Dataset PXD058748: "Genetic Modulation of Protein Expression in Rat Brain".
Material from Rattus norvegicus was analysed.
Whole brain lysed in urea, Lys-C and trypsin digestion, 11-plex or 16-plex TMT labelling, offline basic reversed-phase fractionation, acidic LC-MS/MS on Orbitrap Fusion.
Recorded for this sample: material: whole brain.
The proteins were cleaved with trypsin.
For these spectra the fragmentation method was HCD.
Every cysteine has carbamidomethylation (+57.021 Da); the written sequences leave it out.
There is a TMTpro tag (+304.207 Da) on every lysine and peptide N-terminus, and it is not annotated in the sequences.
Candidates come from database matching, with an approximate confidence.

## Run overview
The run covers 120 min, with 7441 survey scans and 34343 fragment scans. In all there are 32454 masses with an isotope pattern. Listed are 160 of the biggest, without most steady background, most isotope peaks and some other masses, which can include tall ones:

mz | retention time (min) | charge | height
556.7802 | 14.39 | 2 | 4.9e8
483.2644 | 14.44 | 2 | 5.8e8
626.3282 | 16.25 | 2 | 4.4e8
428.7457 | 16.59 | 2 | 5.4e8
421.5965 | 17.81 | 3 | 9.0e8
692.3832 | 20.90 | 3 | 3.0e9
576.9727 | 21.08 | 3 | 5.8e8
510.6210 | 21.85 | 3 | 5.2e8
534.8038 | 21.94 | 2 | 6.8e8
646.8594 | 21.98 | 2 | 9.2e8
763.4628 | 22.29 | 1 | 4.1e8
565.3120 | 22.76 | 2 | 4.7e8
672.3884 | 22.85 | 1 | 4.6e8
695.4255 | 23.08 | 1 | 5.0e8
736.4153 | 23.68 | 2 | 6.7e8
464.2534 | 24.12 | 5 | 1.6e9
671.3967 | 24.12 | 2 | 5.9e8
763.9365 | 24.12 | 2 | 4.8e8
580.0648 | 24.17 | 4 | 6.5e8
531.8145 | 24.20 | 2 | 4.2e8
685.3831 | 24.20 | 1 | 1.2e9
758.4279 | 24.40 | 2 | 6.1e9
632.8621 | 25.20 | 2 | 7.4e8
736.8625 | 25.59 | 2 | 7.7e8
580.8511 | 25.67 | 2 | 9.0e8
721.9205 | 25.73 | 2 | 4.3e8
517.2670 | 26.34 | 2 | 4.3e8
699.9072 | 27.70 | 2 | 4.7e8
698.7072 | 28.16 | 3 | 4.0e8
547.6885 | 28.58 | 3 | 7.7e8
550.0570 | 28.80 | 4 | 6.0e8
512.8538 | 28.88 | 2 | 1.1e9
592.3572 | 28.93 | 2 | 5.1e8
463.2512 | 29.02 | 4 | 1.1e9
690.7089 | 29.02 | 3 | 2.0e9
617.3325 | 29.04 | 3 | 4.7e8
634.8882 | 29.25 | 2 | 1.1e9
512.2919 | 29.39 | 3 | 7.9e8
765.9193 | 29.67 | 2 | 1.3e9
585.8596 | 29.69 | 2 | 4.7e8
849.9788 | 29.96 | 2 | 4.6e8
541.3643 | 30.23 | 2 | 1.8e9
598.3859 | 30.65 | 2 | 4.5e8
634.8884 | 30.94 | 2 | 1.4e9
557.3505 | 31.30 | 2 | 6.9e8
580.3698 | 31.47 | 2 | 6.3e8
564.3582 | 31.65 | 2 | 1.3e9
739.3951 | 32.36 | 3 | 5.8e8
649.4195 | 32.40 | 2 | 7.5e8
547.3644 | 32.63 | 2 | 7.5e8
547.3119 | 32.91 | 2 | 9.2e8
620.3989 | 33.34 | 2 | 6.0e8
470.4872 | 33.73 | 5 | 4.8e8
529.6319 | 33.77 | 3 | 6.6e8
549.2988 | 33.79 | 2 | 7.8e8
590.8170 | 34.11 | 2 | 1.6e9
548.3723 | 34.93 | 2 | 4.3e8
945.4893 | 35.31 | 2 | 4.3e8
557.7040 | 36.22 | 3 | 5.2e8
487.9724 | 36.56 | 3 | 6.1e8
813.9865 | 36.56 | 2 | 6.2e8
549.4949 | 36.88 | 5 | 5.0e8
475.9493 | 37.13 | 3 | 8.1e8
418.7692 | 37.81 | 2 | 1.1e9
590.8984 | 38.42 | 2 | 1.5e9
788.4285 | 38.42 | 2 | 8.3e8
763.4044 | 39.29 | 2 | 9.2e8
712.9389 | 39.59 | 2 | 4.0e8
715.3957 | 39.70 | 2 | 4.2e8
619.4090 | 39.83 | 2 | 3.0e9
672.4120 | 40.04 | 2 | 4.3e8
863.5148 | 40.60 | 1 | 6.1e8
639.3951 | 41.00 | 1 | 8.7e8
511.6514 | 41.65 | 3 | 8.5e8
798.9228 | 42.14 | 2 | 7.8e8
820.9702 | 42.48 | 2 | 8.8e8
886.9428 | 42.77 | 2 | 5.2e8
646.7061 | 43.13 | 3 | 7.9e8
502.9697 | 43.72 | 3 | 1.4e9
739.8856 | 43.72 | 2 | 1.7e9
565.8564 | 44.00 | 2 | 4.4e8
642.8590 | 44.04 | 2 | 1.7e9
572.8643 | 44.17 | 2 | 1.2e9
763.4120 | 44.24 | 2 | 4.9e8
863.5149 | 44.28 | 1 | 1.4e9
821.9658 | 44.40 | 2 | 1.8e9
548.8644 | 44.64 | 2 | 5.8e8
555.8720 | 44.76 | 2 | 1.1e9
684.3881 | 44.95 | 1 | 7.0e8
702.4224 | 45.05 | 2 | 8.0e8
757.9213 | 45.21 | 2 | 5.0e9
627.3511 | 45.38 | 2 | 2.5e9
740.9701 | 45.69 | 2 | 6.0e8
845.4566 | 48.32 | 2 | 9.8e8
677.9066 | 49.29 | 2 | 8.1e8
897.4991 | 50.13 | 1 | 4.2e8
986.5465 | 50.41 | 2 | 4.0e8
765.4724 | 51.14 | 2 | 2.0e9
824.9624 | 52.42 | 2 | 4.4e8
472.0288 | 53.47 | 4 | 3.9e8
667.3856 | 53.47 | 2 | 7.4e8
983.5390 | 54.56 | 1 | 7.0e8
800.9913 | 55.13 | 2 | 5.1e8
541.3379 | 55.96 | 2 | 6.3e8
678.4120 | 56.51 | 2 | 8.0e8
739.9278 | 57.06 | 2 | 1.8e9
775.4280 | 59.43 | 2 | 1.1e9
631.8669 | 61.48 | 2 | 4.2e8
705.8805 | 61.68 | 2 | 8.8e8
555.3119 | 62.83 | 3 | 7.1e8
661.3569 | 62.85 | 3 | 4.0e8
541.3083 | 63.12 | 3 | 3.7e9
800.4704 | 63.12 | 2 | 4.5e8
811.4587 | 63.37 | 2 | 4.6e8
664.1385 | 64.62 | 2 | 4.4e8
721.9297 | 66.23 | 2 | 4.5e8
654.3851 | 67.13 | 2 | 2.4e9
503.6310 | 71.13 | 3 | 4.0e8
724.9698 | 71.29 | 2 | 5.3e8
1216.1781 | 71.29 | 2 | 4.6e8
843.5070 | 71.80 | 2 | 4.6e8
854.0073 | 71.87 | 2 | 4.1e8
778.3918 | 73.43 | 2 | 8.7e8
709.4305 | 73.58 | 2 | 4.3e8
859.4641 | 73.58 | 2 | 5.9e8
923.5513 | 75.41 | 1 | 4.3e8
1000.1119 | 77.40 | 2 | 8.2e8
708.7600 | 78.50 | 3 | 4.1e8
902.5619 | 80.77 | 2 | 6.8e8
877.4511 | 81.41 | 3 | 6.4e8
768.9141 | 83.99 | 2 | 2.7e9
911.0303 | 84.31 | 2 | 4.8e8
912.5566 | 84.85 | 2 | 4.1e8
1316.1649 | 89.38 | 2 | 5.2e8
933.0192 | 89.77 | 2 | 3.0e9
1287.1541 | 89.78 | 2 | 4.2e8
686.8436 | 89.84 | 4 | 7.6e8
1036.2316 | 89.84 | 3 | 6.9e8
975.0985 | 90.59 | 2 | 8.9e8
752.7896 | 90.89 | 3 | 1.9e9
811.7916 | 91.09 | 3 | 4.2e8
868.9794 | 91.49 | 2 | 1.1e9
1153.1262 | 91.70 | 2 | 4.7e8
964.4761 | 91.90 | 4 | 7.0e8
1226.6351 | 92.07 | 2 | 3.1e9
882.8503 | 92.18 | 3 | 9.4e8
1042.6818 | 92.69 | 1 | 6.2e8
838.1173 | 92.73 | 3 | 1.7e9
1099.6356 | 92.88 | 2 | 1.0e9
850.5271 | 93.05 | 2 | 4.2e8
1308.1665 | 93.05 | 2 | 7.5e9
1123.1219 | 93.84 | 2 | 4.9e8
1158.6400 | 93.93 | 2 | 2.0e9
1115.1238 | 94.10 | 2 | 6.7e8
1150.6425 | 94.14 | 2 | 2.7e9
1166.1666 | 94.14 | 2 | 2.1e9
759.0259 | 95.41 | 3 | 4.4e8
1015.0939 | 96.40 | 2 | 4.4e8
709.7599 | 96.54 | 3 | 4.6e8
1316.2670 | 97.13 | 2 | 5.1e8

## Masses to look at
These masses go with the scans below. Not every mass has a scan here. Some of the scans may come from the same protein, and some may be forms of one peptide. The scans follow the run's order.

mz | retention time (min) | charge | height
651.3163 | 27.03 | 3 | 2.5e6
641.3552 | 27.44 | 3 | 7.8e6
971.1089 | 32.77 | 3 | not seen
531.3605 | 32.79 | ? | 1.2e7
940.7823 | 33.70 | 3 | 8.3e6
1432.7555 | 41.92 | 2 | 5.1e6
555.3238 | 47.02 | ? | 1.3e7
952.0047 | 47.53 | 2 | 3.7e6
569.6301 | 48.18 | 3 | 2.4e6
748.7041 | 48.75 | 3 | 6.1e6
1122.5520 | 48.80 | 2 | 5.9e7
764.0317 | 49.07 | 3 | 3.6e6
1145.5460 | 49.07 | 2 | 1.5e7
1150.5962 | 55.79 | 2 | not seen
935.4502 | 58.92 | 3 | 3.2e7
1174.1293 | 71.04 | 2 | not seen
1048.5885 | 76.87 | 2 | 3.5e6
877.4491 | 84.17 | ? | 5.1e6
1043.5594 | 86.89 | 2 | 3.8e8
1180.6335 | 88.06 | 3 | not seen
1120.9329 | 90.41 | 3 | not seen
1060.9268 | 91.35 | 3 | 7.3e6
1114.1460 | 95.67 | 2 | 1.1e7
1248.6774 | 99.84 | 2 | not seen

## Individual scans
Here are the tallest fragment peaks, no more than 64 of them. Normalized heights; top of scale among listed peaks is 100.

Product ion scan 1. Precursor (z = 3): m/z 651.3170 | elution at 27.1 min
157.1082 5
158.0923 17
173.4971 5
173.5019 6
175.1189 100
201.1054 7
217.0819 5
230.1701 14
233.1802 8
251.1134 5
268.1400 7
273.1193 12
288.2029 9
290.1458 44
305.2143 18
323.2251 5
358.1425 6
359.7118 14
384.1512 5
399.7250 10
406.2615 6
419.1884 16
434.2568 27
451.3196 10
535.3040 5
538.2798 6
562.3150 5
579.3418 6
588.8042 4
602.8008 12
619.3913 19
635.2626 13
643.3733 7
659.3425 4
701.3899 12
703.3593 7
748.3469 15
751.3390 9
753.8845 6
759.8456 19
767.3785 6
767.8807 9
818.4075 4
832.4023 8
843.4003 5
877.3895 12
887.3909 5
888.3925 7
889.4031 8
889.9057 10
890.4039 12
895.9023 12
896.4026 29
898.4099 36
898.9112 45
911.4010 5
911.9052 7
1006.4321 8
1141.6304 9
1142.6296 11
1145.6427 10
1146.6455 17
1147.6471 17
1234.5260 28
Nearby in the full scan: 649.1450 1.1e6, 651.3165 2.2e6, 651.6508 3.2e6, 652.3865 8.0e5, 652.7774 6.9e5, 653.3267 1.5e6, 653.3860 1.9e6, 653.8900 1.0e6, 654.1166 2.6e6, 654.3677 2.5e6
Call: EQRPMEELSEEDR
How sure: high
Other candidates: none
Source protein: Formin-like 1 (Fmnl1, A0A8I5ZYX6)
Fragment matches:
157.1082,y(1)-H2O
158.0923,y(1)-NH3
175.1189,y(1)
217.0819,internal SE
273.1193,y(2)-NH3
290.1458,y(2)
305.2143,cleaved tag
358.1425,internal PME
359.7118,b(3)^2
399.7250,b(4)-NH3^2
406.2615,a(1)
419.1884,y(3)
434.2568,b(1)
538.2798,b(6)^2
562.3150,b(2)
602.8008,b(7)^2
635.2626,y(5)
659.3425,b(8)^2
701.3899,b(3)-NH3
748.3469,y(6)
751.3390,y(12)-NH3^2
759.8456,y(12)^2
767.3785,b(10)^2
767.8807,b(10)^2 isotope
877.3895,y(7)
1006.4321,y(8)
1234.5260,y(10)

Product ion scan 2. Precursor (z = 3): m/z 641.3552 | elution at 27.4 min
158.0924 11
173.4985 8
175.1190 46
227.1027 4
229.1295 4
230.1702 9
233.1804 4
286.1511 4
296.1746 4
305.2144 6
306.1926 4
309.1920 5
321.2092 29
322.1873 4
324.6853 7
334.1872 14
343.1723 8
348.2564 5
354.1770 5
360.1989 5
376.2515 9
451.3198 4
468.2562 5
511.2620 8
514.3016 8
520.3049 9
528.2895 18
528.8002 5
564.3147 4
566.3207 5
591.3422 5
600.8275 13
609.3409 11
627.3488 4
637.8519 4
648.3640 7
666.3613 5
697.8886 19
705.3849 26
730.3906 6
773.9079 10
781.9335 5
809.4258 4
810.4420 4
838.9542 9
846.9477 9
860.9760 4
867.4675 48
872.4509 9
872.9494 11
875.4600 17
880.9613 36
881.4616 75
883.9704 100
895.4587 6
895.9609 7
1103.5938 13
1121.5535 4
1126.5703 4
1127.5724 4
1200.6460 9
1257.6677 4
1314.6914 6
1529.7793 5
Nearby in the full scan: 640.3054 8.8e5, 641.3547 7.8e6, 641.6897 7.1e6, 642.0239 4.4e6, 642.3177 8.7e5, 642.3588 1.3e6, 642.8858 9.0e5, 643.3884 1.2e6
Call: ASGAGGPPRPELPAGGAR
How sure: high
Other candidates: none
Source protein: Protein bassoon (Bsn, O88778)
Fragment matches:
158.0924,y(1)-NH3
175.1190,y(1)
227.1027,internal PE
229.1295,y(2)-NH3
286.1511,y(3)-NH3
305.2144,cleaved tag
343.1723,y(4)-NH3
348.2564,a(1)
354.1770,internal PAGGA
360.1989,y(4)
376.2515,b(1)
468.2562,y(15)^3
511.2620,y(6)-NH3
520.3049,b(3)
528.2895,y(6)
591.3422,b(4)
600.8275,y(12)-NH3^2
609.3409,y(12)^2
637.8519,y(13)^2
648.3640,b(5)
666.3613,y(14)^2
697.8886,b(12)^2
705.3849,b(6)
730.3906,y(16)^2
773.9079,y(17)^2
781.9335,b(14)^2
810.4420,b(15)^2
838.9542,b(16)^2
867.4675,y(9)
1103.5938,y(11)-NH3
1200.6460,y(12)-NH3
1257.6677,y(13)-NH3
1314.6914,y(14)-NH3
1529.7793,y(17)-NH3

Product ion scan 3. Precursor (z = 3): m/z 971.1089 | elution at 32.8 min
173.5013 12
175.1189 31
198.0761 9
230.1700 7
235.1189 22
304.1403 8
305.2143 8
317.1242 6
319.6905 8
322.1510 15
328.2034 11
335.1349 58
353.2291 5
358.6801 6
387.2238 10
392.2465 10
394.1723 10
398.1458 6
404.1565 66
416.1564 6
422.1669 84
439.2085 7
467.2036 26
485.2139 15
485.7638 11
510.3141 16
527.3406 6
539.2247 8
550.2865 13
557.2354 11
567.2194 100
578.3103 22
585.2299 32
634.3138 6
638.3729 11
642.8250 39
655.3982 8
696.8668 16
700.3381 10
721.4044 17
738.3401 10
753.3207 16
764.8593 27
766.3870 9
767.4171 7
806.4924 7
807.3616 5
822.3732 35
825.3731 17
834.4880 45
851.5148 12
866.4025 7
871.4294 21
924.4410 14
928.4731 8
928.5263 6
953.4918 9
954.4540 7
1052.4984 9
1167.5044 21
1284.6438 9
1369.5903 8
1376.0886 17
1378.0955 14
Call: SADCSVQTDDEDNAEWEQPVRR
How sure: high
Other candidates: none
Source protein: Protein bassoon (Bsn, O88778)
Fragment matches:
175.1189,y(1)
305.2143,cleaved tag
319.6905,y(5)-NH3^2
328.2034,y(5)^2
353.2291,internal PVR
392.2465,b(1)
485.7638,y(7)^2
510.3141,y(4)-NH3
527.3406,y(4)
550.2865,y(8)^2
578.3103,b(3)
634.3138,y(10)-NH3^2
638.3729,y(5)-NH3
642.8250,y(10)^2
655.3982,y(5)
700.3381,y(11)^2
738.3401,b(4)
764.8593,y(12)^2
767.4171,y(6)-NH3
807.3616,b(5)-H2O
822.3732,y(13)^2
825.3731,b(5)
924.4410,b(6)
953.4918,y(7)-NH3
1052.4984,b(7)
1167.5044,y(19)^2
1284.6438,y(10)

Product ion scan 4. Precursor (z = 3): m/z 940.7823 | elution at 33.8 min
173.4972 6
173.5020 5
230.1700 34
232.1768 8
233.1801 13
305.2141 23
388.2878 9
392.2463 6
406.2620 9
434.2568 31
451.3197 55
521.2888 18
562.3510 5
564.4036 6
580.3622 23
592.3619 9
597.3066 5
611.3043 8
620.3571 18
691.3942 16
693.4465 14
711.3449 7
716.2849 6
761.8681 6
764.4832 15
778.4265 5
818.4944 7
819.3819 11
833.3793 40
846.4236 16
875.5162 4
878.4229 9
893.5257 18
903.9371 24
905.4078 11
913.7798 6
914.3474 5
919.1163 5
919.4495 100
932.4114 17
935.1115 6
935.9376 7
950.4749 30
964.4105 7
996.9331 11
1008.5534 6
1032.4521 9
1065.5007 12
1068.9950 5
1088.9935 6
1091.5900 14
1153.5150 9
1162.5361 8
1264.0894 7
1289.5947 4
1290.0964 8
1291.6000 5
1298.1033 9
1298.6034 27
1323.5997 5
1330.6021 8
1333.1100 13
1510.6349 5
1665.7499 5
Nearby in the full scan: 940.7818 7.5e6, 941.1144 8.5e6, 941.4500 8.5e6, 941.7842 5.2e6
Call: ESVASGDDRAEEDM(+15.99)DEALEK
How sure: high
Other candidates: none
Source protein: Microtubule-associated protein 1B (Map1b, P15205)
Fragment matches:
305.2141,cleaved tag
406.2620,a(1)
434.2568,b(1)
451.3197,y(1)
521.2888,b(2)
562.3510,y(2)-H2O
580.3622,y(2)
592.3619,a(3)
611.3043,b(9)^2
620.3571,b(3)
691.3942,b(4)
693.4465,y(3)
711.3449,b(11)^2
764.4832,y(4)
778.4265,b(5)
833.3793,b(13)^2
846.4236,y(12)-CH4SO^2
875.5162,y(5)-H2O
878.4229,y(12)^2
893.5257,y(5)
903.9371,y(13)-CH4SO^2
919.4495,precursor-CH4SO^3
935.1115,precursor-NH3^3
935.9376,y(13)^2
950.4749,b(7)
964.4105,b(15)^2
1008.5534,y(6)
1065.5007,b(8)
1091.5900,y(7)-CH4SO
1665.7499,b(13)

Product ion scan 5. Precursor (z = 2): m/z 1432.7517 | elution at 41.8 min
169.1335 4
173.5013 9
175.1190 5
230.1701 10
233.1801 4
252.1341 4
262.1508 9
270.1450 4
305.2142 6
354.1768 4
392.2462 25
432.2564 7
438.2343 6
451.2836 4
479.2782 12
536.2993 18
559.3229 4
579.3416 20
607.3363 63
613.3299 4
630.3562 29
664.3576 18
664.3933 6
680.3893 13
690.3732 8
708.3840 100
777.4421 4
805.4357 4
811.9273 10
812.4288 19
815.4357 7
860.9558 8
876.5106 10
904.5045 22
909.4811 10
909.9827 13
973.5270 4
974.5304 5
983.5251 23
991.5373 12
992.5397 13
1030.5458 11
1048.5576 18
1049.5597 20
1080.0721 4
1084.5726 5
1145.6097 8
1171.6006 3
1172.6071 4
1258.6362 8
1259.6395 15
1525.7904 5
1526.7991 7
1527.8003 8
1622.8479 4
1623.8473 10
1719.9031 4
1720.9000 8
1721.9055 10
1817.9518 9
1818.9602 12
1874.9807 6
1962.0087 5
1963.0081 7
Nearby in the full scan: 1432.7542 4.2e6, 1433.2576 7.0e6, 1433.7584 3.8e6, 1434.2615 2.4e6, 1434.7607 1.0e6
Call: SSGATPVSGPPPPAVSSTPAGQPTAVSR
How sure: high
Other candidates: none
Source protein: SRC kinase signaling inhibitor 1 (Srcin1, Q9QXY2)
Fragment matches:
175.1190,y(1)
252.1341,internal GPP
262.1508,y(2)
270.1450,internal ATP
305.2142,cleaved tag
354.1768,internal PAGQ
392.2462,b(1)
432.2564,y(4)
438.2343,internal PVSGP
451.2836,a(2)
479.2782,b(2)
536.2993,b(3)
559.3229,internal PPPPAV
579.3416,a(4)
607.3363,b(4)
613.3299,y(6)-NH3
630.3562,y(6)
680.3893,a(5)
690.3732,b(5)-H2O
708.3840,b(5)
777.4421,a(6)
805.4357,b(6)
811.9273,y(17)^2
812.4288,y(17)^2 isotope
815.4357,y(8)
876.5106,a(7)
904.5045,b(7)
973.5270,b(8)-H2O
974.5304,b(8)-H2O isotope
983.5251,y(10)
991.5373,b(8)
992.5397,b(8) isotope
1030.5458,y(22)^2
1048.5576,b(9)
1049.5597,b(9) isotope
1084.5726,y(11)
1145.6097,b(10)
1171.6006,y(12)
1172.6071,y(12) isotope
1258.6362,y(13)
1525.7904,y(16)
1526.7991,y(16) isotope
1527.8003,y(16) 2nd isotope
1622.8479,y(17)
1719.9031,y(18)

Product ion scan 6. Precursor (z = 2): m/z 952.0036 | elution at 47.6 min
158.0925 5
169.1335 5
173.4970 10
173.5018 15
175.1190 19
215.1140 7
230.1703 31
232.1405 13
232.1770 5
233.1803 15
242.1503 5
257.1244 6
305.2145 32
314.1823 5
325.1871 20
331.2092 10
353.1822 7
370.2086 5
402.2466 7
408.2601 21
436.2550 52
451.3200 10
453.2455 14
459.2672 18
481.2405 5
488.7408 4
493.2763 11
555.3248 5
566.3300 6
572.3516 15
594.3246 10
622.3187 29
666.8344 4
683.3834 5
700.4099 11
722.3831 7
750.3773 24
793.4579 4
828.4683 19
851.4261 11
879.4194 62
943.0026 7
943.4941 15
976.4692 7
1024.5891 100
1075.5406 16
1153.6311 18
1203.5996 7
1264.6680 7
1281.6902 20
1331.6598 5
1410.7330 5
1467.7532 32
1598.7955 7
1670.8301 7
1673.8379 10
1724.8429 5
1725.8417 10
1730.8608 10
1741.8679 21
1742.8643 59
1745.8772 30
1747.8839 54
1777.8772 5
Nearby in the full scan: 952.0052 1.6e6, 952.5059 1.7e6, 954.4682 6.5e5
Call: MGEQEPVQQLGAVGR
How sure: high
Other candidates: none
Source protein: Immunoglobulin superfamily member 1 (Igsf1, Q925N6)
Fragment matches:
158.0925,y(1)-NH3
175.1190,y(1)
215.1140,y(2)-NH3
232.1405,y(2)
242.1503,internal QL
257.1244,internal QQ
305.2145,cleaved tag
314.1823,y(3)-NH3
325.1871,internal PVQ
331.2092,y(3)
370.2086,internal QQL
402.2466,y(4)
408.2601,a(1)
436.2550,b(1)
453.2455,internal PVQQ
459.2672,y(5)
493.2763,b(2)
555.3248,y(6)-NH3
566.3300,internal PVQQL
572.3516,y(6)
594.3246,a(3)
622.3187,b(3)
683.3834,y(7)-NH3
700.4099,y(7)
722.3831,a(4)
750.3773,b(4)
828.4683,y(8)
851.4261,a(5)
879.4194,b(5)
943.0026,precursor-H2O^2
943.4941,precursor-NH3^2
976.4692,b(6)
1024.5891,y(10)
1075.5406,b(7)
1153.6311,y(11)
1203.5996,b(8)
1264.6680,y(12)-NH3
1281.6902,y(12)
1331.6598,b(9)
1410.7330,y(13)
1467.7532,y(14)

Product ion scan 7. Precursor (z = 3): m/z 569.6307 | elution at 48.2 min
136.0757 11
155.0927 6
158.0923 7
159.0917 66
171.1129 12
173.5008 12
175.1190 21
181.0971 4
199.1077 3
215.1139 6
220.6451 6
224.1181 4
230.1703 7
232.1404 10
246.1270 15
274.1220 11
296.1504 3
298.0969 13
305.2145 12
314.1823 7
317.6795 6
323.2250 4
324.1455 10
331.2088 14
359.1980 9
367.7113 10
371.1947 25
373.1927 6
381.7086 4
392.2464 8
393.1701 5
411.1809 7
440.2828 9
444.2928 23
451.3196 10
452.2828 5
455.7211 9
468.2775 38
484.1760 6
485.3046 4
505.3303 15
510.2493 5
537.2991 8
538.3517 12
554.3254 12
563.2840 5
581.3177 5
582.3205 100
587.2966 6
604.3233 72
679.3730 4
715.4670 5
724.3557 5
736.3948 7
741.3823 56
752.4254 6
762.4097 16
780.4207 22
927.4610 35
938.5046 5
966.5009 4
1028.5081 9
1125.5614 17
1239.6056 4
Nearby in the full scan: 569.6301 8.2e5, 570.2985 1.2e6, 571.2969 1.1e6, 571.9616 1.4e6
Call: YNPTWHCIVGR
How sure: high
Other candidates: none
Source protein: Dynein light chain 1, cytoplasmic (Dynll1, P63170) (or a close relative)
Fragment matches:
136.0757,Imm-Y
158.0923,y(1)-NH3
159.0917,Imm-W
171.1129,internal PT-CO
175.1190,y(1)
181.0971,internal PT-H2O
199.1077,internal PT
215.1139,y(2)-NH3
232.1404,y(2)
246.1270,internal CI-CO
274.1220,internal CI
296.1504,internal WH-CO
298.0969,internal HC
305.2145,cleaved tag
314.1823,y(3)-NH3
324.1455,internal WH
331.2088,y(3)
371.1947,y(6)^2
373.1927,internal CIV
411.1809,internal HCI
440.2828,a(1)
444.2928,y(4)
455.7211,y(7)-NH3^2
468.2775,b(1)
484.1760,internal WHC
510.2493,internal HCIV
554.3254,a(2)
563.2840,y(9)^2
582.3205,b(2)
587.2966,y(5)-NH3
604.3233,y(5)
679.3730,b(3)
724.3557,y(6)-NH3
741.3823,y(6)
752.4254,a(4)
762.4097,b(4)-H2O
780.4207,b(4)
927.4610,y(7)
938.5046,a(5)
966.5009,b(5)
1028.5081,y(8)
1125.5614,y(9)
1239.6056,y(10)

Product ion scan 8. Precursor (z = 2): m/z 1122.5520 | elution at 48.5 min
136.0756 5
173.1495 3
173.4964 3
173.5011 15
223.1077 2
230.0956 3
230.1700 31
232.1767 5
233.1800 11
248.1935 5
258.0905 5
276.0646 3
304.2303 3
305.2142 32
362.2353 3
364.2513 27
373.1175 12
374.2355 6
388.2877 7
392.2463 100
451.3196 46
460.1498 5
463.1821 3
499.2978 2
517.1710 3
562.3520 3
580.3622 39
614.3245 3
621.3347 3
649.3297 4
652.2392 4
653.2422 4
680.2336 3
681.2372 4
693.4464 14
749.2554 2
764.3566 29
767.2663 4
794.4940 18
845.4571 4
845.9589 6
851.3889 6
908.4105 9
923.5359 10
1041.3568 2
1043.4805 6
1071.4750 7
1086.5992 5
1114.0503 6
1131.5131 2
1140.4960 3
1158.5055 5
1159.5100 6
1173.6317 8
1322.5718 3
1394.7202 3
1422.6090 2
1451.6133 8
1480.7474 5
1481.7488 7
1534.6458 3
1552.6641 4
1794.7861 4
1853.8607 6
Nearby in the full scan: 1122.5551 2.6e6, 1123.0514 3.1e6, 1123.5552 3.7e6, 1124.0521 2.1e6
Call: SPCDSGYSYETIEK
How sure: high
Other candidates: none
Source protein: Microtubule-associated protein 1B (Map1b, P15205)
Fragment matches:
136.0756,Imm-Y
230.0956,internal PC-CO
258.0905,internal PC
276.0646,internal CD
305.2142,cleaved tag
364.2513,a(1)
373.1175,internal PCD
392.2463,b(1)
451.3196,y(1)
460.1498,internal PCDS
517.1710,internal PCDSG
562.3520,y(2)-H2O
580.3622,y(2)
621.3347,a(3)
649.3297,b(3)
680.2336,internal PCDSGY
693.4464,y(3)
764.3566,b(4)
794.4940,y(4)
851.3889,b(5)
908.4105,b(6)
923.5359,y(5)
1043.4805,a(7)
1071.4750,b(7)
1086.5992,y(6)
1140.4960,b(8)-H2O
1158.5055,b(8)
1159.5100,b(8) isotope
1173.6317,y(7)
1480.7474,y(10)
1481.7488,y(10) isotope

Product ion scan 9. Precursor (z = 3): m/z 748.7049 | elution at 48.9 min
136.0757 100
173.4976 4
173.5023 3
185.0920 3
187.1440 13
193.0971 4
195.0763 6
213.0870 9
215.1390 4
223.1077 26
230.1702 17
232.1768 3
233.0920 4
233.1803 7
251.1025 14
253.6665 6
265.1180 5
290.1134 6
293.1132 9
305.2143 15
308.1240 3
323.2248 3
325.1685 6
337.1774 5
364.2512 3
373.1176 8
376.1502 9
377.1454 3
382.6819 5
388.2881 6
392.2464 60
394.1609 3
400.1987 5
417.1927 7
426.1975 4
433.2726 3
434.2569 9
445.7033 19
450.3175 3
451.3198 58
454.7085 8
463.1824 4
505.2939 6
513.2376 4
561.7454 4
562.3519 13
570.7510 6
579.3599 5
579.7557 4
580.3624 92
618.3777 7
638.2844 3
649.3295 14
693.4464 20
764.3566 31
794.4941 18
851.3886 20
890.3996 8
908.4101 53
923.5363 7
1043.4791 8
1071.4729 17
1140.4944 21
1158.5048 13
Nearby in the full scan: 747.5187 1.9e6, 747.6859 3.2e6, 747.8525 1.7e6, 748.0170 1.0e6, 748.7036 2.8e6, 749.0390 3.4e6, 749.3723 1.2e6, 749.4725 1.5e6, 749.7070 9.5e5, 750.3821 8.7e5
The same neutral mass as scan 8, in a different charge state and at about the same time. The peaks in common include scan 8's b(6), b(7), b(8), y(1), y(2), y(3), y(4) and y(5).
Call: SPCDSGYSYETIEK
How sure: high
Other candidates: none
Source protein: Microtubule-associated protein 1B (Map1b, P15205)
Fragment matches:
136.0757,Imm-Y
187.1440,internal TI-CO
215.1390,internal TI
223.1077,internal YS-CO
233.0920,internal YS-H2O
251.1025,internal YS
265.1180,internal YE-CO
290.1134,internal SGY-H2O
293.1132,internal YE
305.2143,cleaved tag
308.1240,internal SGY
364.2512,a(1)
373.1176,internal PCD
376.1502,internal YET-H2O
392.2464,b(1)
394.1609,internal YET
451.3198,y(1)
562.3519,y(2)-H2O
580.3624,y(2)
649.3295,b(3)
693.4464,y(3)
764.3566,b(4)
794.4941,y(4)
851.3886,b(5)
890.3996,b(6)-H2O
908.4101,b(6)
923.5363,y(5)
1043.4791,a(7)
1071.4729,b(7)
1140.4944,b(8)-H2O
1158.5048,b(8)

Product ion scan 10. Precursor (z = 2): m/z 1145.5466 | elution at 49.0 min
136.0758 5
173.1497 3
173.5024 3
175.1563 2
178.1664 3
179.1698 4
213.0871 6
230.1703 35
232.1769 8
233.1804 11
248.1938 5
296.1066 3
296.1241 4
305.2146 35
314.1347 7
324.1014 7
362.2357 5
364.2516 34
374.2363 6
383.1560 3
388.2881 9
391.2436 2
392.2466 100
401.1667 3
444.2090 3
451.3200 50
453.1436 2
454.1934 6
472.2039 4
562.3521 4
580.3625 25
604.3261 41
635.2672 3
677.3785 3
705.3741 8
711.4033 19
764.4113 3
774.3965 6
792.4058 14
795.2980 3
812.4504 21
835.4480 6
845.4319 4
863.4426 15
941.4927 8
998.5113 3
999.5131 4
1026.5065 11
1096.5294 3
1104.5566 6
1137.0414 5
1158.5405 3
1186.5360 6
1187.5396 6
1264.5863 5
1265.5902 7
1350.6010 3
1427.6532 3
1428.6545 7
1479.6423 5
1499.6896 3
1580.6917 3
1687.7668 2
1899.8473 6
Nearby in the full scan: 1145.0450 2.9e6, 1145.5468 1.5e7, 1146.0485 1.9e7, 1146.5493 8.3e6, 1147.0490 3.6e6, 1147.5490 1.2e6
Call: SPDTSAYCYETMEK
How sure: high
Other candidates: none
Source protein: Microtubule-associated protein 1B (Map1b, P15205)
Fragment matches:
136.0758,Imm-Y
213.0871,internal PD
296.1066,internal YC-CO
296.1241,internal PDT-H2O
305.2146,cleaved tag
314.1347,internal PDT
324.1014,internal YC
364.2516,a(1)
392.2466,b(1)
401.1667,internal PDTS
451.3200,y(1)
453.1436,internal CYE
472.2039,internal PDTSA
562.3521,y(2)-H2O
580.3625,y(2)
604.3261,b(3)
635.2672,internal PDTSAY
677.3785,a(4)
705.3741,b(4)
711.4033,y(3)
764.4113,a(5)
774.3965,b(5)-H2O
792.4058,b(5)
812.4504,y(4)
835.4480,a(6)
845.4319,b(6)-H2O
863.4426,b(6)
941.4927,y(5)
998.5113,a(7)
1026.5065,b(7)
1104.5566,y(6)
1137.0414,precursor-NH3^2
1158.5405,a(8)
1186.5360,b(8)
1187.5396,b(8) isotope
1264.5863,y(7)
1265.5902,y(7) isotope
1427.6532,y(8)

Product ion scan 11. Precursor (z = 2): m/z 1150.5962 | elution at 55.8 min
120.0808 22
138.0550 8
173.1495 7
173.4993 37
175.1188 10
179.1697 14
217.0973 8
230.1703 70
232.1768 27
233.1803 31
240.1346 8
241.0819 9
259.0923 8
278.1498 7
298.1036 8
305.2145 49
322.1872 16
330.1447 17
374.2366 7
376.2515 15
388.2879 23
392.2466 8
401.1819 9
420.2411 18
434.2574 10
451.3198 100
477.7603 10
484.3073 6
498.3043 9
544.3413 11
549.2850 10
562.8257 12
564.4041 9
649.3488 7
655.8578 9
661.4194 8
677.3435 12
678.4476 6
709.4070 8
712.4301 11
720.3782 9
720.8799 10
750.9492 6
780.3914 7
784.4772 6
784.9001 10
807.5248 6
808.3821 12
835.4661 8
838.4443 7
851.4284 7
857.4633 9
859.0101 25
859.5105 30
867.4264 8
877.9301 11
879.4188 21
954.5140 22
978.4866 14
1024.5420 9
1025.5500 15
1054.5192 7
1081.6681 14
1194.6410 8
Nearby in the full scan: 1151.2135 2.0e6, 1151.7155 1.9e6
Call: DEQMAVQGICADQVK
How sure: high
Other candidates: none
Source protein: Ectopic P-granules 5 autophagy tethering factor (Epg5, A0A0G2JZ84)
Fragment matches:
305.2145,cleaved tag
392.2466,a(1)
420.2411,b(1)
451.3198,y(1)
549.2850,b(2)
649.3488,a(3)
661.4194,y(3)-NH3
677.3435,b(3)
678.4476,y(3)
780.3914,a(4)
808.3821,b(4)
851.4284,a(5)
879.4188,b(5)
978.4866,b(6)
1024.5420,y(6)
1194.6410,y(8)

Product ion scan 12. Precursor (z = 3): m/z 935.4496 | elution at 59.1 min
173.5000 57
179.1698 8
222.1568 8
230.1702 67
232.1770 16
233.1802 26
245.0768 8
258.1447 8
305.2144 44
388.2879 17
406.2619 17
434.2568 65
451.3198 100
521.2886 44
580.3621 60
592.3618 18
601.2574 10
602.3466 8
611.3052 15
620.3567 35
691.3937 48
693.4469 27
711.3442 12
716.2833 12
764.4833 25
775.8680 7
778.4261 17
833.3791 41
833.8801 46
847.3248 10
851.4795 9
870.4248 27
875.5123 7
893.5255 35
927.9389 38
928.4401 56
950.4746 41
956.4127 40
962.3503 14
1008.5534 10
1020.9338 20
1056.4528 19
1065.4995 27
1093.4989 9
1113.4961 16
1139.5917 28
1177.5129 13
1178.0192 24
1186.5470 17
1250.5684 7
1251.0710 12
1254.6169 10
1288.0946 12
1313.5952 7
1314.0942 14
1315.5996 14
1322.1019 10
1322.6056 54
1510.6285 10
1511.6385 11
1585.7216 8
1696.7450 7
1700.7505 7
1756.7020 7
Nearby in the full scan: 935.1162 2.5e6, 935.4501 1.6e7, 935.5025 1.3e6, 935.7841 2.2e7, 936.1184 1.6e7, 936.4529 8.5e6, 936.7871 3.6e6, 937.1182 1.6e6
Against scan 4, the neutral mass is about 16.00 Da lighter. The peaks in common include that scan's b(11)^2, b(13)^2, y(1), y(2), y(3), y(4), y(5) and y(6). Moved by the same mass, divided by the ion's charge: that scan's b(15)^2 to 956.4127, y(12)^2 to 870.4248, y(13)^2 to 927.9389.
Call: ESVASGDDRAEEDMDEALEK
How sure: high
Other candidates: none
Source protein: Microtubule-associated protein 1B (Map1b, P15205)
Fragment matches:
245.0768,internal ED
258.1447,internal SVA
305.2144,cleaved tag
406.2619,a(1)
434.2568,b(1)
451.3198,y(1)
521.2886,b(2)
580.3621,y(2)
592.3618,a(3)
602.3466,b(3)-H2O
611.3052,b(9)^2
620.3567,b(3)
691.3937,b(4)
693.4469,y(3)
711.3442,b(11)^2
764.4833,y(4)
775.8680,b(12)^2
778.4261,b(5)
833.3791,b(13)^2
833.8801,b(13)^2 isotope
870.4248,y(12)^2
875.5123,y(5)-H2O
893.5255,y(5)
927.9389,y(13)^2
928.4401,y(13)^2 isotope
950.4746,b(7)
956.4127,b(15)^2
1008.5534,y(6)
1020.9338,b(16)^2
1056.4528,b(17)^2
1065.4995,b(8)
1139.5917,y(7)
1177.5129,b(19)^2
1178.0192,b(19)^2 isotope
1254.6169,y(8)

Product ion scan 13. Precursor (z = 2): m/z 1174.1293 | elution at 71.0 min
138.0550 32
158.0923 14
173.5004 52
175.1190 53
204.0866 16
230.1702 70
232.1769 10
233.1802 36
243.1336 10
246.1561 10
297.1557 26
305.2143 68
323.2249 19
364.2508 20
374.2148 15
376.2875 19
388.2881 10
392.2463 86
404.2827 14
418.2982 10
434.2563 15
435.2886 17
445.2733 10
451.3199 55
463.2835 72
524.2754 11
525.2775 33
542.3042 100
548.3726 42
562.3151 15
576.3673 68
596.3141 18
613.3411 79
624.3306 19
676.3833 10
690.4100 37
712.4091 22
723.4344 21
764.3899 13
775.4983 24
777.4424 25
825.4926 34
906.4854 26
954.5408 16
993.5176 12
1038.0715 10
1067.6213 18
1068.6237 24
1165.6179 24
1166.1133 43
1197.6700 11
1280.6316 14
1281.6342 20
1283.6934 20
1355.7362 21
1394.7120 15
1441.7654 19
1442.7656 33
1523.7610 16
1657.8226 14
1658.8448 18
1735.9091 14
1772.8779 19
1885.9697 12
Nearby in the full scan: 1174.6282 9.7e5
Call: SALNSESASELELVAPAQAR
How sure: high
Other candidates: none
Source protein: PEX5-related protein (Pex5l, Q925N3)
Fragment matches:
158.0923,y(1)-NH3
175.1190,y(1)
243.1336,internal EL
246.1561,y(2)
297.1557,internal PAQ
305.2143,cleaved tag
364.2508,a(1)
374.2148,y(3)
392.2463,b(1)
435.2886,a(2)
445.2733,b(2)-H2O
463.2835,b(2)
525.2775,y(5)-NH3
542.3042,y(5)
548.3726,a(3)
576.3673,b(3)
596.3141,y(6)-NH3
613.3411,y(6)
690.4100,b(4)
712.4091,y(7)
777.4424,b(5)
825.4926,y(8)
906.4854,b(6)
954.5408,y(9)
993.5176,b(7)
1067.6213,y(10)
1068.6237,y(10) isotope
1165.6179,precursor-NH3^2
1166.1133,precursor-NH3^2 isotope
1280.6316,b(10)
1281.6342,b(10) isotope
1283.6934,y(12)
1441.7654,y(14)
1442.7656,y(14) isotope
1885.9697,b(16)-NH3

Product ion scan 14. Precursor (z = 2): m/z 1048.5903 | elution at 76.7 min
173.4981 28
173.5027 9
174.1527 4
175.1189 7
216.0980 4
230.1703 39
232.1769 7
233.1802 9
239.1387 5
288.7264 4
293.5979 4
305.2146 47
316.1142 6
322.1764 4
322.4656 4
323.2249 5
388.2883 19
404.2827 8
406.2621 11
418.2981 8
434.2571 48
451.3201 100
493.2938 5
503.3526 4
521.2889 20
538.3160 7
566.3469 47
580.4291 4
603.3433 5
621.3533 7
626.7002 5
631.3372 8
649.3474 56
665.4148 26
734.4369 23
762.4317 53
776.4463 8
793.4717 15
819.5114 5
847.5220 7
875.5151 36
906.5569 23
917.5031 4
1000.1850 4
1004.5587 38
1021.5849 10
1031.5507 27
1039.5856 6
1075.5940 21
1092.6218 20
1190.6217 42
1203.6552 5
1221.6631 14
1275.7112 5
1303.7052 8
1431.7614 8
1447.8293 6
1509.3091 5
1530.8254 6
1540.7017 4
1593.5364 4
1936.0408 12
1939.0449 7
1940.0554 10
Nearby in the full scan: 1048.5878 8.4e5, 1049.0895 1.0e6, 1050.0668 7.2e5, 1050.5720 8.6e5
Call: ESQLLEADLQVDK
How sure: high
Other candidates: none
Source protein: Oligophrenin-1 (Ophn1, P0CAX5)
Fragment matches:
216.0980,internal SQ
305.2146,cleaved tag
316.1142,internal EAD
406.2621,a(1)
434.2571,b(1)
451.3201,y(1)
493.2938,a(2)
521.2889,b(2)
566.3469,y(2)
621.3533,a(3)
631.3372,b(3)-H2O
649.3474,b(3)
665.4148,y(3)
734.4369,a(4)
762.4317,b(4)
776.4463,y(4)-NH3
793.4717,y(4)
847.5220,a(5)
875.5151,b(5)
906.5569,y(5)
1004.5587,b(6)
1021.5849,y(6)
1039.5856,precursor-H2O^2
1075.5940,b(7)
1092.6218,y(7)
1190.6217,b(8)
1203.6552,y(8)-H2O
1221.6631,y(8)
1275.7112,a(9)
1303.7052,b(9)
1431.7614,b(10)
1447.8293,y(10)
1530.8254,b(11)

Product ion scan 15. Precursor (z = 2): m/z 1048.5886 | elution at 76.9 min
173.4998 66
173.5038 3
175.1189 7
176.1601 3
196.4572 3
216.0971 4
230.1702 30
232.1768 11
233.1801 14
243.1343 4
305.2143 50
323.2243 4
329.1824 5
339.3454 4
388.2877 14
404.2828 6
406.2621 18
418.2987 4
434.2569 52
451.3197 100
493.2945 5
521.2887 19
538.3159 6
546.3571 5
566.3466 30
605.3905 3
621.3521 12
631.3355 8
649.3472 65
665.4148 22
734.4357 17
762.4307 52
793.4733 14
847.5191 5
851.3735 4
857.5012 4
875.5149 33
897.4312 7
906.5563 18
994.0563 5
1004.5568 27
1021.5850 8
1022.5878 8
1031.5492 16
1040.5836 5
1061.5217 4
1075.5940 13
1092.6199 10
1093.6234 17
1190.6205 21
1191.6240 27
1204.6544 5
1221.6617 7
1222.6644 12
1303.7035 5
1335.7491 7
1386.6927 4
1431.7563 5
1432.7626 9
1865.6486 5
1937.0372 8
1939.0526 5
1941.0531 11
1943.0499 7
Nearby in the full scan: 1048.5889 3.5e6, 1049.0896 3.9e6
The same precursor as scan 14 and at about the same time. The peaks in common include scan 14's y(1), y(2), y(3), y(4), y(5), y(6), y(7) and y(8).
Call: ESQLLEADLQVDK
How sure: high
Other candidates: none
Source protein: Oligophrenin-1 (Ophn1, P0CAX5)
Fragment matches:
216.0971,internal SQ
243.1343,internal LE
305.2143,cleaved tag
329.1824,internal SQL
406.2621,a(1)
434.2569,b(1)
451.3197,y(1)
493.2945,a(2)
521.2887,b(2)
566.3466,y(2)
621.3521,a(3)
631.3355,b(3)-H2O
649.3472,b(3)
665.4148,y(3)
734.4357,a(4)
762.4307,b(4)
793.4733,y(4)
847.5191,a(5)
857.5012,b(5)-H2O
875.5149,b(5)
906.5563,y(5)
1004.5568,b(6)
1021.5850,y(6)
1022.5878,y(6) isotope
1075.5940,b(7)
1092.6199,y(7)
1190.6205,b(8)
1191.6240,b(8) isotope
1221.6617,y(8)
1303.7035,b(9)
1431.7563,b(10)
1432.7626,b(10) isotope

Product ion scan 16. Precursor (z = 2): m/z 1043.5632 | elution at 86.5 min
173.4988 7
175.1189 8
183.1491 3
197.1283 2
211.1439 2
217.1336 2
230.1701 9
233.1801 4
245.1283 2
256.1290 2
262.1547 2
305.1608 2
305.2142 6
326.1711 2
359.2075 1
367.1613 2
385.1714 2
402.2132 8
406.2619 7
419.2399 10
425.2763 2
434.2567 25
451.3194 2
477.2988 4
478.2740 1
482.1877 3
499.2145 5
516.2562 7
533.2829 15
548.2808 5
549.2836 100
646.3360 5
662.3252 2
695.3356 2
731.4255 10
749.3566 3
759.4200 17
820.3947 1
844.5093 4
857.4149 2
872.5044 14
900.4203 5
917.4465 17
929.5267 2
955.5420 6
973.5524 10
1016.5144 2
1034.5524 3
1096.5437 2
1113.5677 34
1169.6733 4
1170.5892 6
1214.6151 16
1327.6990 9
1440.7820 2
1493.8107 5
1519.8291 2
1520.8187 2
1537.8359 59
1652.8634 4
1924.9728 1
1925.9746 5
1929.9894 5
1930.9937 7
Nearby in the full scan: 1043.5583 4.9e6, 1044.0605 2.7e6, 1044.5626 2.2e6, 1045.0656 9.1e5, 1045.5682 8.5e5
Call: EDPLLTPVPASENPFR
How sure: high
Other candidates: none
Source protein: Guanine nucleotide-binding protein subunit gamma (A0A9X9ZA26)
Fragment matches:
175.1189,y(1)
183.1491,internal PL-CO
197.1283,internal PV
211.1439,internal PL
217.1336,internal PF-CO
245.1283,internal PF
256.1290,internal PAS
305.1608,y(2)-NH3
305.2142,cleaved tag
326.1711,internal DPL
385.1714,internal PASE
402.2132,y(3)-NH3
406.2619,a(1)
419.2399,y(3)
425.2763,internal PLLT
434.2567,b(1)
499.2145,internal PASEN
516.2562,y(4)-NH3
533.2829,y(4)
548.2808,y(10)-H2O^2
549.2836,b(2)
646.3360,b(3)
662.3252,y(5)
731.4255,a(4)
749.3566,y(6)
759.4200,b(4)
820.3947,y(7)
844.5093,a(5)
872.5044,b(5)
900.4203,y(8)-NH3
917.4465,y(8)
955.5420,b(6)-H2O
973.5524,b(6)
1016.5144,y(9)
1034.5524,precursor-H2O^2
1096.5437,y(10)-NH3
1113.5677,y(10)
1169.6733,b(8)
1214.6151,y(11)
1327.6990,y(12)
1440.7820,y(13)
1519.8291,y(14)-H2O
1520.8187,y(14)-NH3
1537.8359,y(14)
1652.8634,y(15)

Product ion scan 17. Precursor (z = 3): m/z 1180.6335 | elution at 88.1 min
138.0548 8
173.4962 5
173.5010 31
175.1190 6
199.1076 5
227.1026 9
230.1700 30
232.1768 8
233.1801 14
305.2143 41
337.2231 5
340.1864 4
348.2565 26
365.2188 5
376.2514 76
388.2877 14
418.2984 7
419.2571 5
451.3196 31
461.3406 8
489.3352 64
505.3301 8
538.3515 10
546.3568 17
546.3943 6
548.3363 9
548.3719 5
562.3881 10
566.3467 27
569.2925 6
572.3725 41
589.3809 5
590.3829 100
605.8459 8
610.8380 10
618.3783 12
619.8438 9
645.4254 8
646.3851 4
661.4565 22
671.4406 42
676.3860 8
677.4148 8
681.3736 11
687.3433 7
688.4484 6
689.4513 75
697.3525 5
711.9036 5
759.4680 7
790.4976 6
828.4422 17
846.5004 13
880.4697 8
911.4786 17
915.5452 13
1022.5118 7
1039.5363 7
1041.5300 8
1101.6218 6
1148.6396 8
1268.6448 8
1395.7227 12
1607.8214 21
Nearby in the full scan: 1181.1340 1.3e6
Call: LNNLSPASHLASSSPPPGLPSGLPSGLPSGSPSR
How sure: fairly high
Other candidates: none
Source protein: SRC kinase signaling inhibitor 1 (Srcin1, Q9QXY2)
Fragment matches:
175.1190,y(1)
305.2143,cleaved tag
418.2984,b(1)
569.2925,y(12)-NH3^2
610.8380,b(9)-H2O^2
619.8438,b(9)^2
646.3851,b(3)
676.3860,b(10)^2
687.3433,y(7)
711.9036,b(11)^2
759.4680,b(4)
846.5004,b(5)
880.4697,y(19)^2
1041.5300,y(11)
1101.6218,b(8)
1395.7227,y(15)

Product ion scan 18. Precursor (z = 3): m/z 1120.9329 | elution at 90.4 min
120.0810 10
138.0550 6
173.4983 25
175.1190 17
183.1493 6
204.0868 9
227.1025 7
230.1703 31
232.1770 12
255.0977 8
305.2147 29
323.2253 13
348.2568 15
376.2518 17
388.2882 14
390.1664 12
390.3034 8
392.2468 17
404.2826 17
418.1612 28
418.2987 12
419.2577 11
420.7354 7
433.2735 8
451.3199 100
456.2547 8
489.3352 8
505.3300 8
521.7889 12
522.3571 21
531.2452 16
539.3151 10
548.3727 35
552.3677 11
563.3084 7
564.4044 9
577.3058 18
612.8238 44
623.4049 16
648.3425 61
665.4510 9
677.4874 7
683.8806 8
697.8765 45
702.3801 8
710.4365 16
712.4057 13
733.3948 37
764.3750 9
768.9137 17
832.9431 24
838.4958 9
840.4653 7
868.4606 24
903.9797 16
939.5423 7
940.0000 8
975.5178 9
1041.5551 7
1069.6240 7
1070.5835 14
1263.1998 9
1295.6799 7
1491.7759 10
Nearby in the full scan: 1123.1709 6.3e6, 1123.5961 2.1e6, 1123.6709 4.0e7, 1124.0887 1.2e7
Call: AAQHQANQAAVAAQAAAAAATVMTQSTAK
How sure: high
Other candidates: none
Source protein: Muscleblind-like protein 2 (Mbnl2, F2Z3T4)
Fragment matches:
305.2147,cleaved tag
348.2568,a(1)
376.2518,b(1)
420.7354,b(5)^2
451.3199,y(1)
456.2547,b(6)^2
505.3300,y(2)-NH3
522.3571,y(2)
577.3058,b(8)^2
612.8238,b(9)^2
623.4049,y(3)
648.3425,b(10)^2
697.8765,b(11)^2
710.4365,y(4)
712.4057,b(4)
733.3948,b(12)^2
768.9137,b(13)^2
832.9431,b(14)^2
838.4958,y(5)
840.4653,b(5)
868.4606,b(15)^2
903.9797,b(16)^2
939.5423,y(6)
940.0000,y(17)-NH3^2
975.5178,y(18)-NH3^2
1070.5835,y(7)
1295.6799,b(10)

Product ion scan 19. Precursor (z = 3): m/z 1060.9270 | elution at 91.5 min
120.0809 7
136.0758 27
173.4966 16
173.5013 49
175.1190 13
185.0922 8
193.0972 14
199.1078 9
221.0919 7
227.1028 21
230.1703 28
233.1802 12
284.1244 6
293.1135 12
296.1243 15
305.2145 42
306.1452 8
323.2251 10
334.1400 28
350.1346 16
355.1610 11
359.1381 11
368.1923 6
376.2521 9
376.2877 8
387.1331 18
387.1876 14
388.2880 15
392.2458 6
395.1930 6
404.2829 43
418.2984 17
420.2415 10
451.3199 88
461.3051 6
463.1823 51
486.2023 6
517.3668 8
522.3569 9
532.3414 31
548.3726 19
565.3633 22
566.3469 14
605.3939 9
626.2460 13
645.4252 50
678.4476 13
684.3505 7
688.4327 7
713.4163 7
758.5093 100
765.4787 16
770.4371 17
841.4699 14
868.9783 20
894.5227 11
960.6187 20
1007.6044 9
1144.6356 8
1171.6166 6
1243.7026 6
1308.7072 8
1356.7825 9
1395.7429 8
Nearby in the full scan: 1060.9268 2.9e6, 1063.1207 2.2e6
Call: VQILPECVLPSTM(+15.99)SAVQLESLNK
How sure: fairly high
Other candidates: none
Source protein: Protein cereblon (Crbn, Q56AP7)
Fragment matches:
305.2145,cleaved tag
376.2877,a(1)
387.1331,internal PEC
404.2829,b(1)
451.3199,y(1)
486.2023,internal PECV
532.3414,b(2)
565.3633,y(2)
645.4252,b(3)
678.4476,y(3)
758.5093,b(4)
765.4787,y(4)
894.5227,y(5)
1007.6044,y(6)
1144.6356,b(7)
1243.7026,b(8)
1356.7825,b(9)

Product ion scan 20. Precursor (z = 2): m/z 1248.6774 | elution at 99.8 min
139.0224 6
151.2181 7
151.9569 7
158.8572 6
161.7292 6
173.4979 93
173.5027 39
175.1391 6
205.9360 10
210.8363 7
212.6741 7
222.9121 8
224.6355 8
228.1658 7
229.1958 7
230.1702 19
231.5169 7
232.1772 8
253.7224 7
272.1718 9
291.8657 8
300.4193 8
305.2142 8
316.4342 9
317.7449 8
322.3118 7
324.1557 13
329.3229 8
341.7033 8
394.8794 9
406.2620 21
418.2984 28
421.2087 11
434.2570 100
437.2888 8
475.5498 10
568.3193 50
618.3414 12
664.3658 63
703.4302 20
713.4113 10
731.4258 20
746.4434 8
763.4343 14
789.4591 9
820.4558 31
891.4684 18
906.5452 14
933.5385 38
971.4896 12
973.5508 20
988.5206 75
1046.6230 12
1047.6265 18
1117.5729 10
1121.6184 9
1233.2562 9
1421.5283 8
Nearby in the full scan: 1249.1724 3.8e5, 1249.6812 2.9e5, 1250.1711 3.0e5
Call: EPSLLEFFLQPPPEPGAAPR
How sure: fairly high
Other candidates: none
Source protein: FHF complex subunit HOOK-interacting protein 1B (Fhip1b, Q66H54)
Fragment matches:
272.1718,y(2)
305.2142,cleaved tag
324.1557,internal PPE
406.2620,a(1)
421.2087,internal PPPE
434.2570,b(1)
568.3193,y(6)
618.3414,b(3)
703.4302,a(4)
713.4113,b(4)-H2O
731.4258,b(4)
891.4684,y(9)
971.4896,y(10)-NH3
973.5508,b(6)
988.5206,y(10)

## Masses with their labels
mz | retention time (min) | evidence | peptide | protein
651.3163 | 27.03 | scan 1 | EQRPMEELSEEDR | Fmnl1
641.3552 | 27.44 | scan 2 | ASGAGGPPRPELPAGGAR | Bsn
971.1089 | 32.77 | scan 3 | SADCSVQTDDEDNAEWEQPVRR | Bsn
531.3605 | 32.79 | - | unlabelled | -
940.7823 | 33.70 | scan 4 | ESVASGDDRAEEDM(+15.99)DEALEK | Map1b
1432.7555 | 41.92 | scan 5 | SSGATPVSGPPPPAVSSTPAGQPTAVSR | Srcin1
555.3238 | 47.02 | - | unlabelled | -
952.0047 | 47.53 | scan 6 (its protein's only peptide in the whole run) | MGEQEPVQQLGAVGR | Igsf1 (rests on one peptide)
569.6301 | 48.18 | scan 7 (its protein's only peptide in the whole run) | YNPTWHCIVGR | Dynll1 (or a close relative) (rests on one peptide)
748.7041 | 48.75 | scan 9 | SPCDSGYSYETIEK | Map1b
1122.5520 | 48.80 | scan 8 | SPCDSGYSYETIEK | Map1b
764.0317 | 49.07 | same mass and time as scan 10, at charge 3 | SPDTSAYCYETMEK | Map1b
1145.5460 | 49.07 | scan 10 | SPDTSAYCYETMEK | Map1b
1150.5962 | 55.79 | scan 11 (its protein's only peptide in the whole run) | DEQMAVQGICADQVK | Epg5 (rests on one peptide)
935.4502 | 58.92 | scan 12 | ESVASGDDRAEEDMDEALEK | Map1b
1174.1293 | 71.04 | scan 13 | SALNSESASELELVAPAQAR | Pex5l
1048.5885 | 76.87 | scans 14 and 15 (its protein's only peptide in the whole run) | ESQLLEADLQVDK | Ophn1 (rests on one peptide)
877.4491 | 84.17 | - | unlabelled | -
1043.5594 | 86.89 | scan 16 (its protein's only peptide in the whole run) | EDPLLTPVPASENPFR | Guanine nucleotide-binding protein subunit gamma (A0A9X9ZA26) (rests on one peptide)
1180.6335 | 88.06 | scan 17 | LNNLSPASHLASSSPPPGLPSGLPSGLPSGSPSR | Srcin1
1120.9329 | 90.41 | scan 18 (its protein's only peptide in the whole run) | AAQHQANQAAVAAQAAAAAATVMTQSTAK | Mbnl2 (rests on one peptide)
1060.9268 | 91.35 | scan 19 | VQILPECVLPSTM(+15.99)SAVQLESLNK | Crbn
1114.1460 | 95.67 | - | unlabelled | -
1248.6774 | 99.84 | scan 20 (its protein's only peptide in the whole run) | EPSLLEFFLQPPPEPGAAPR | Fhip1b (rests on one peptide)

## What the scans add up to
- Scans 2 and 3: 2 peptides of Protein bassoon (Bsn, O88778). These scans cover residues 2283-2300 and 2601-2622 of its 3938 residues.
- Scans 4, 8, 9, 10 and 12: 3 peptides of Microtubule-associated protein 1B (Map1b, P15205). These scans cover residues 984-1003, 1908-1921 and 2027-2040 of its 2461 residues.
- Scans 5 and 17: 2 peptides of SRC kinase signaling inhibitor 1 (Srcin1, Q9QXY2). These scans cover residues 329-362 and 654-681 of its 1197 residues.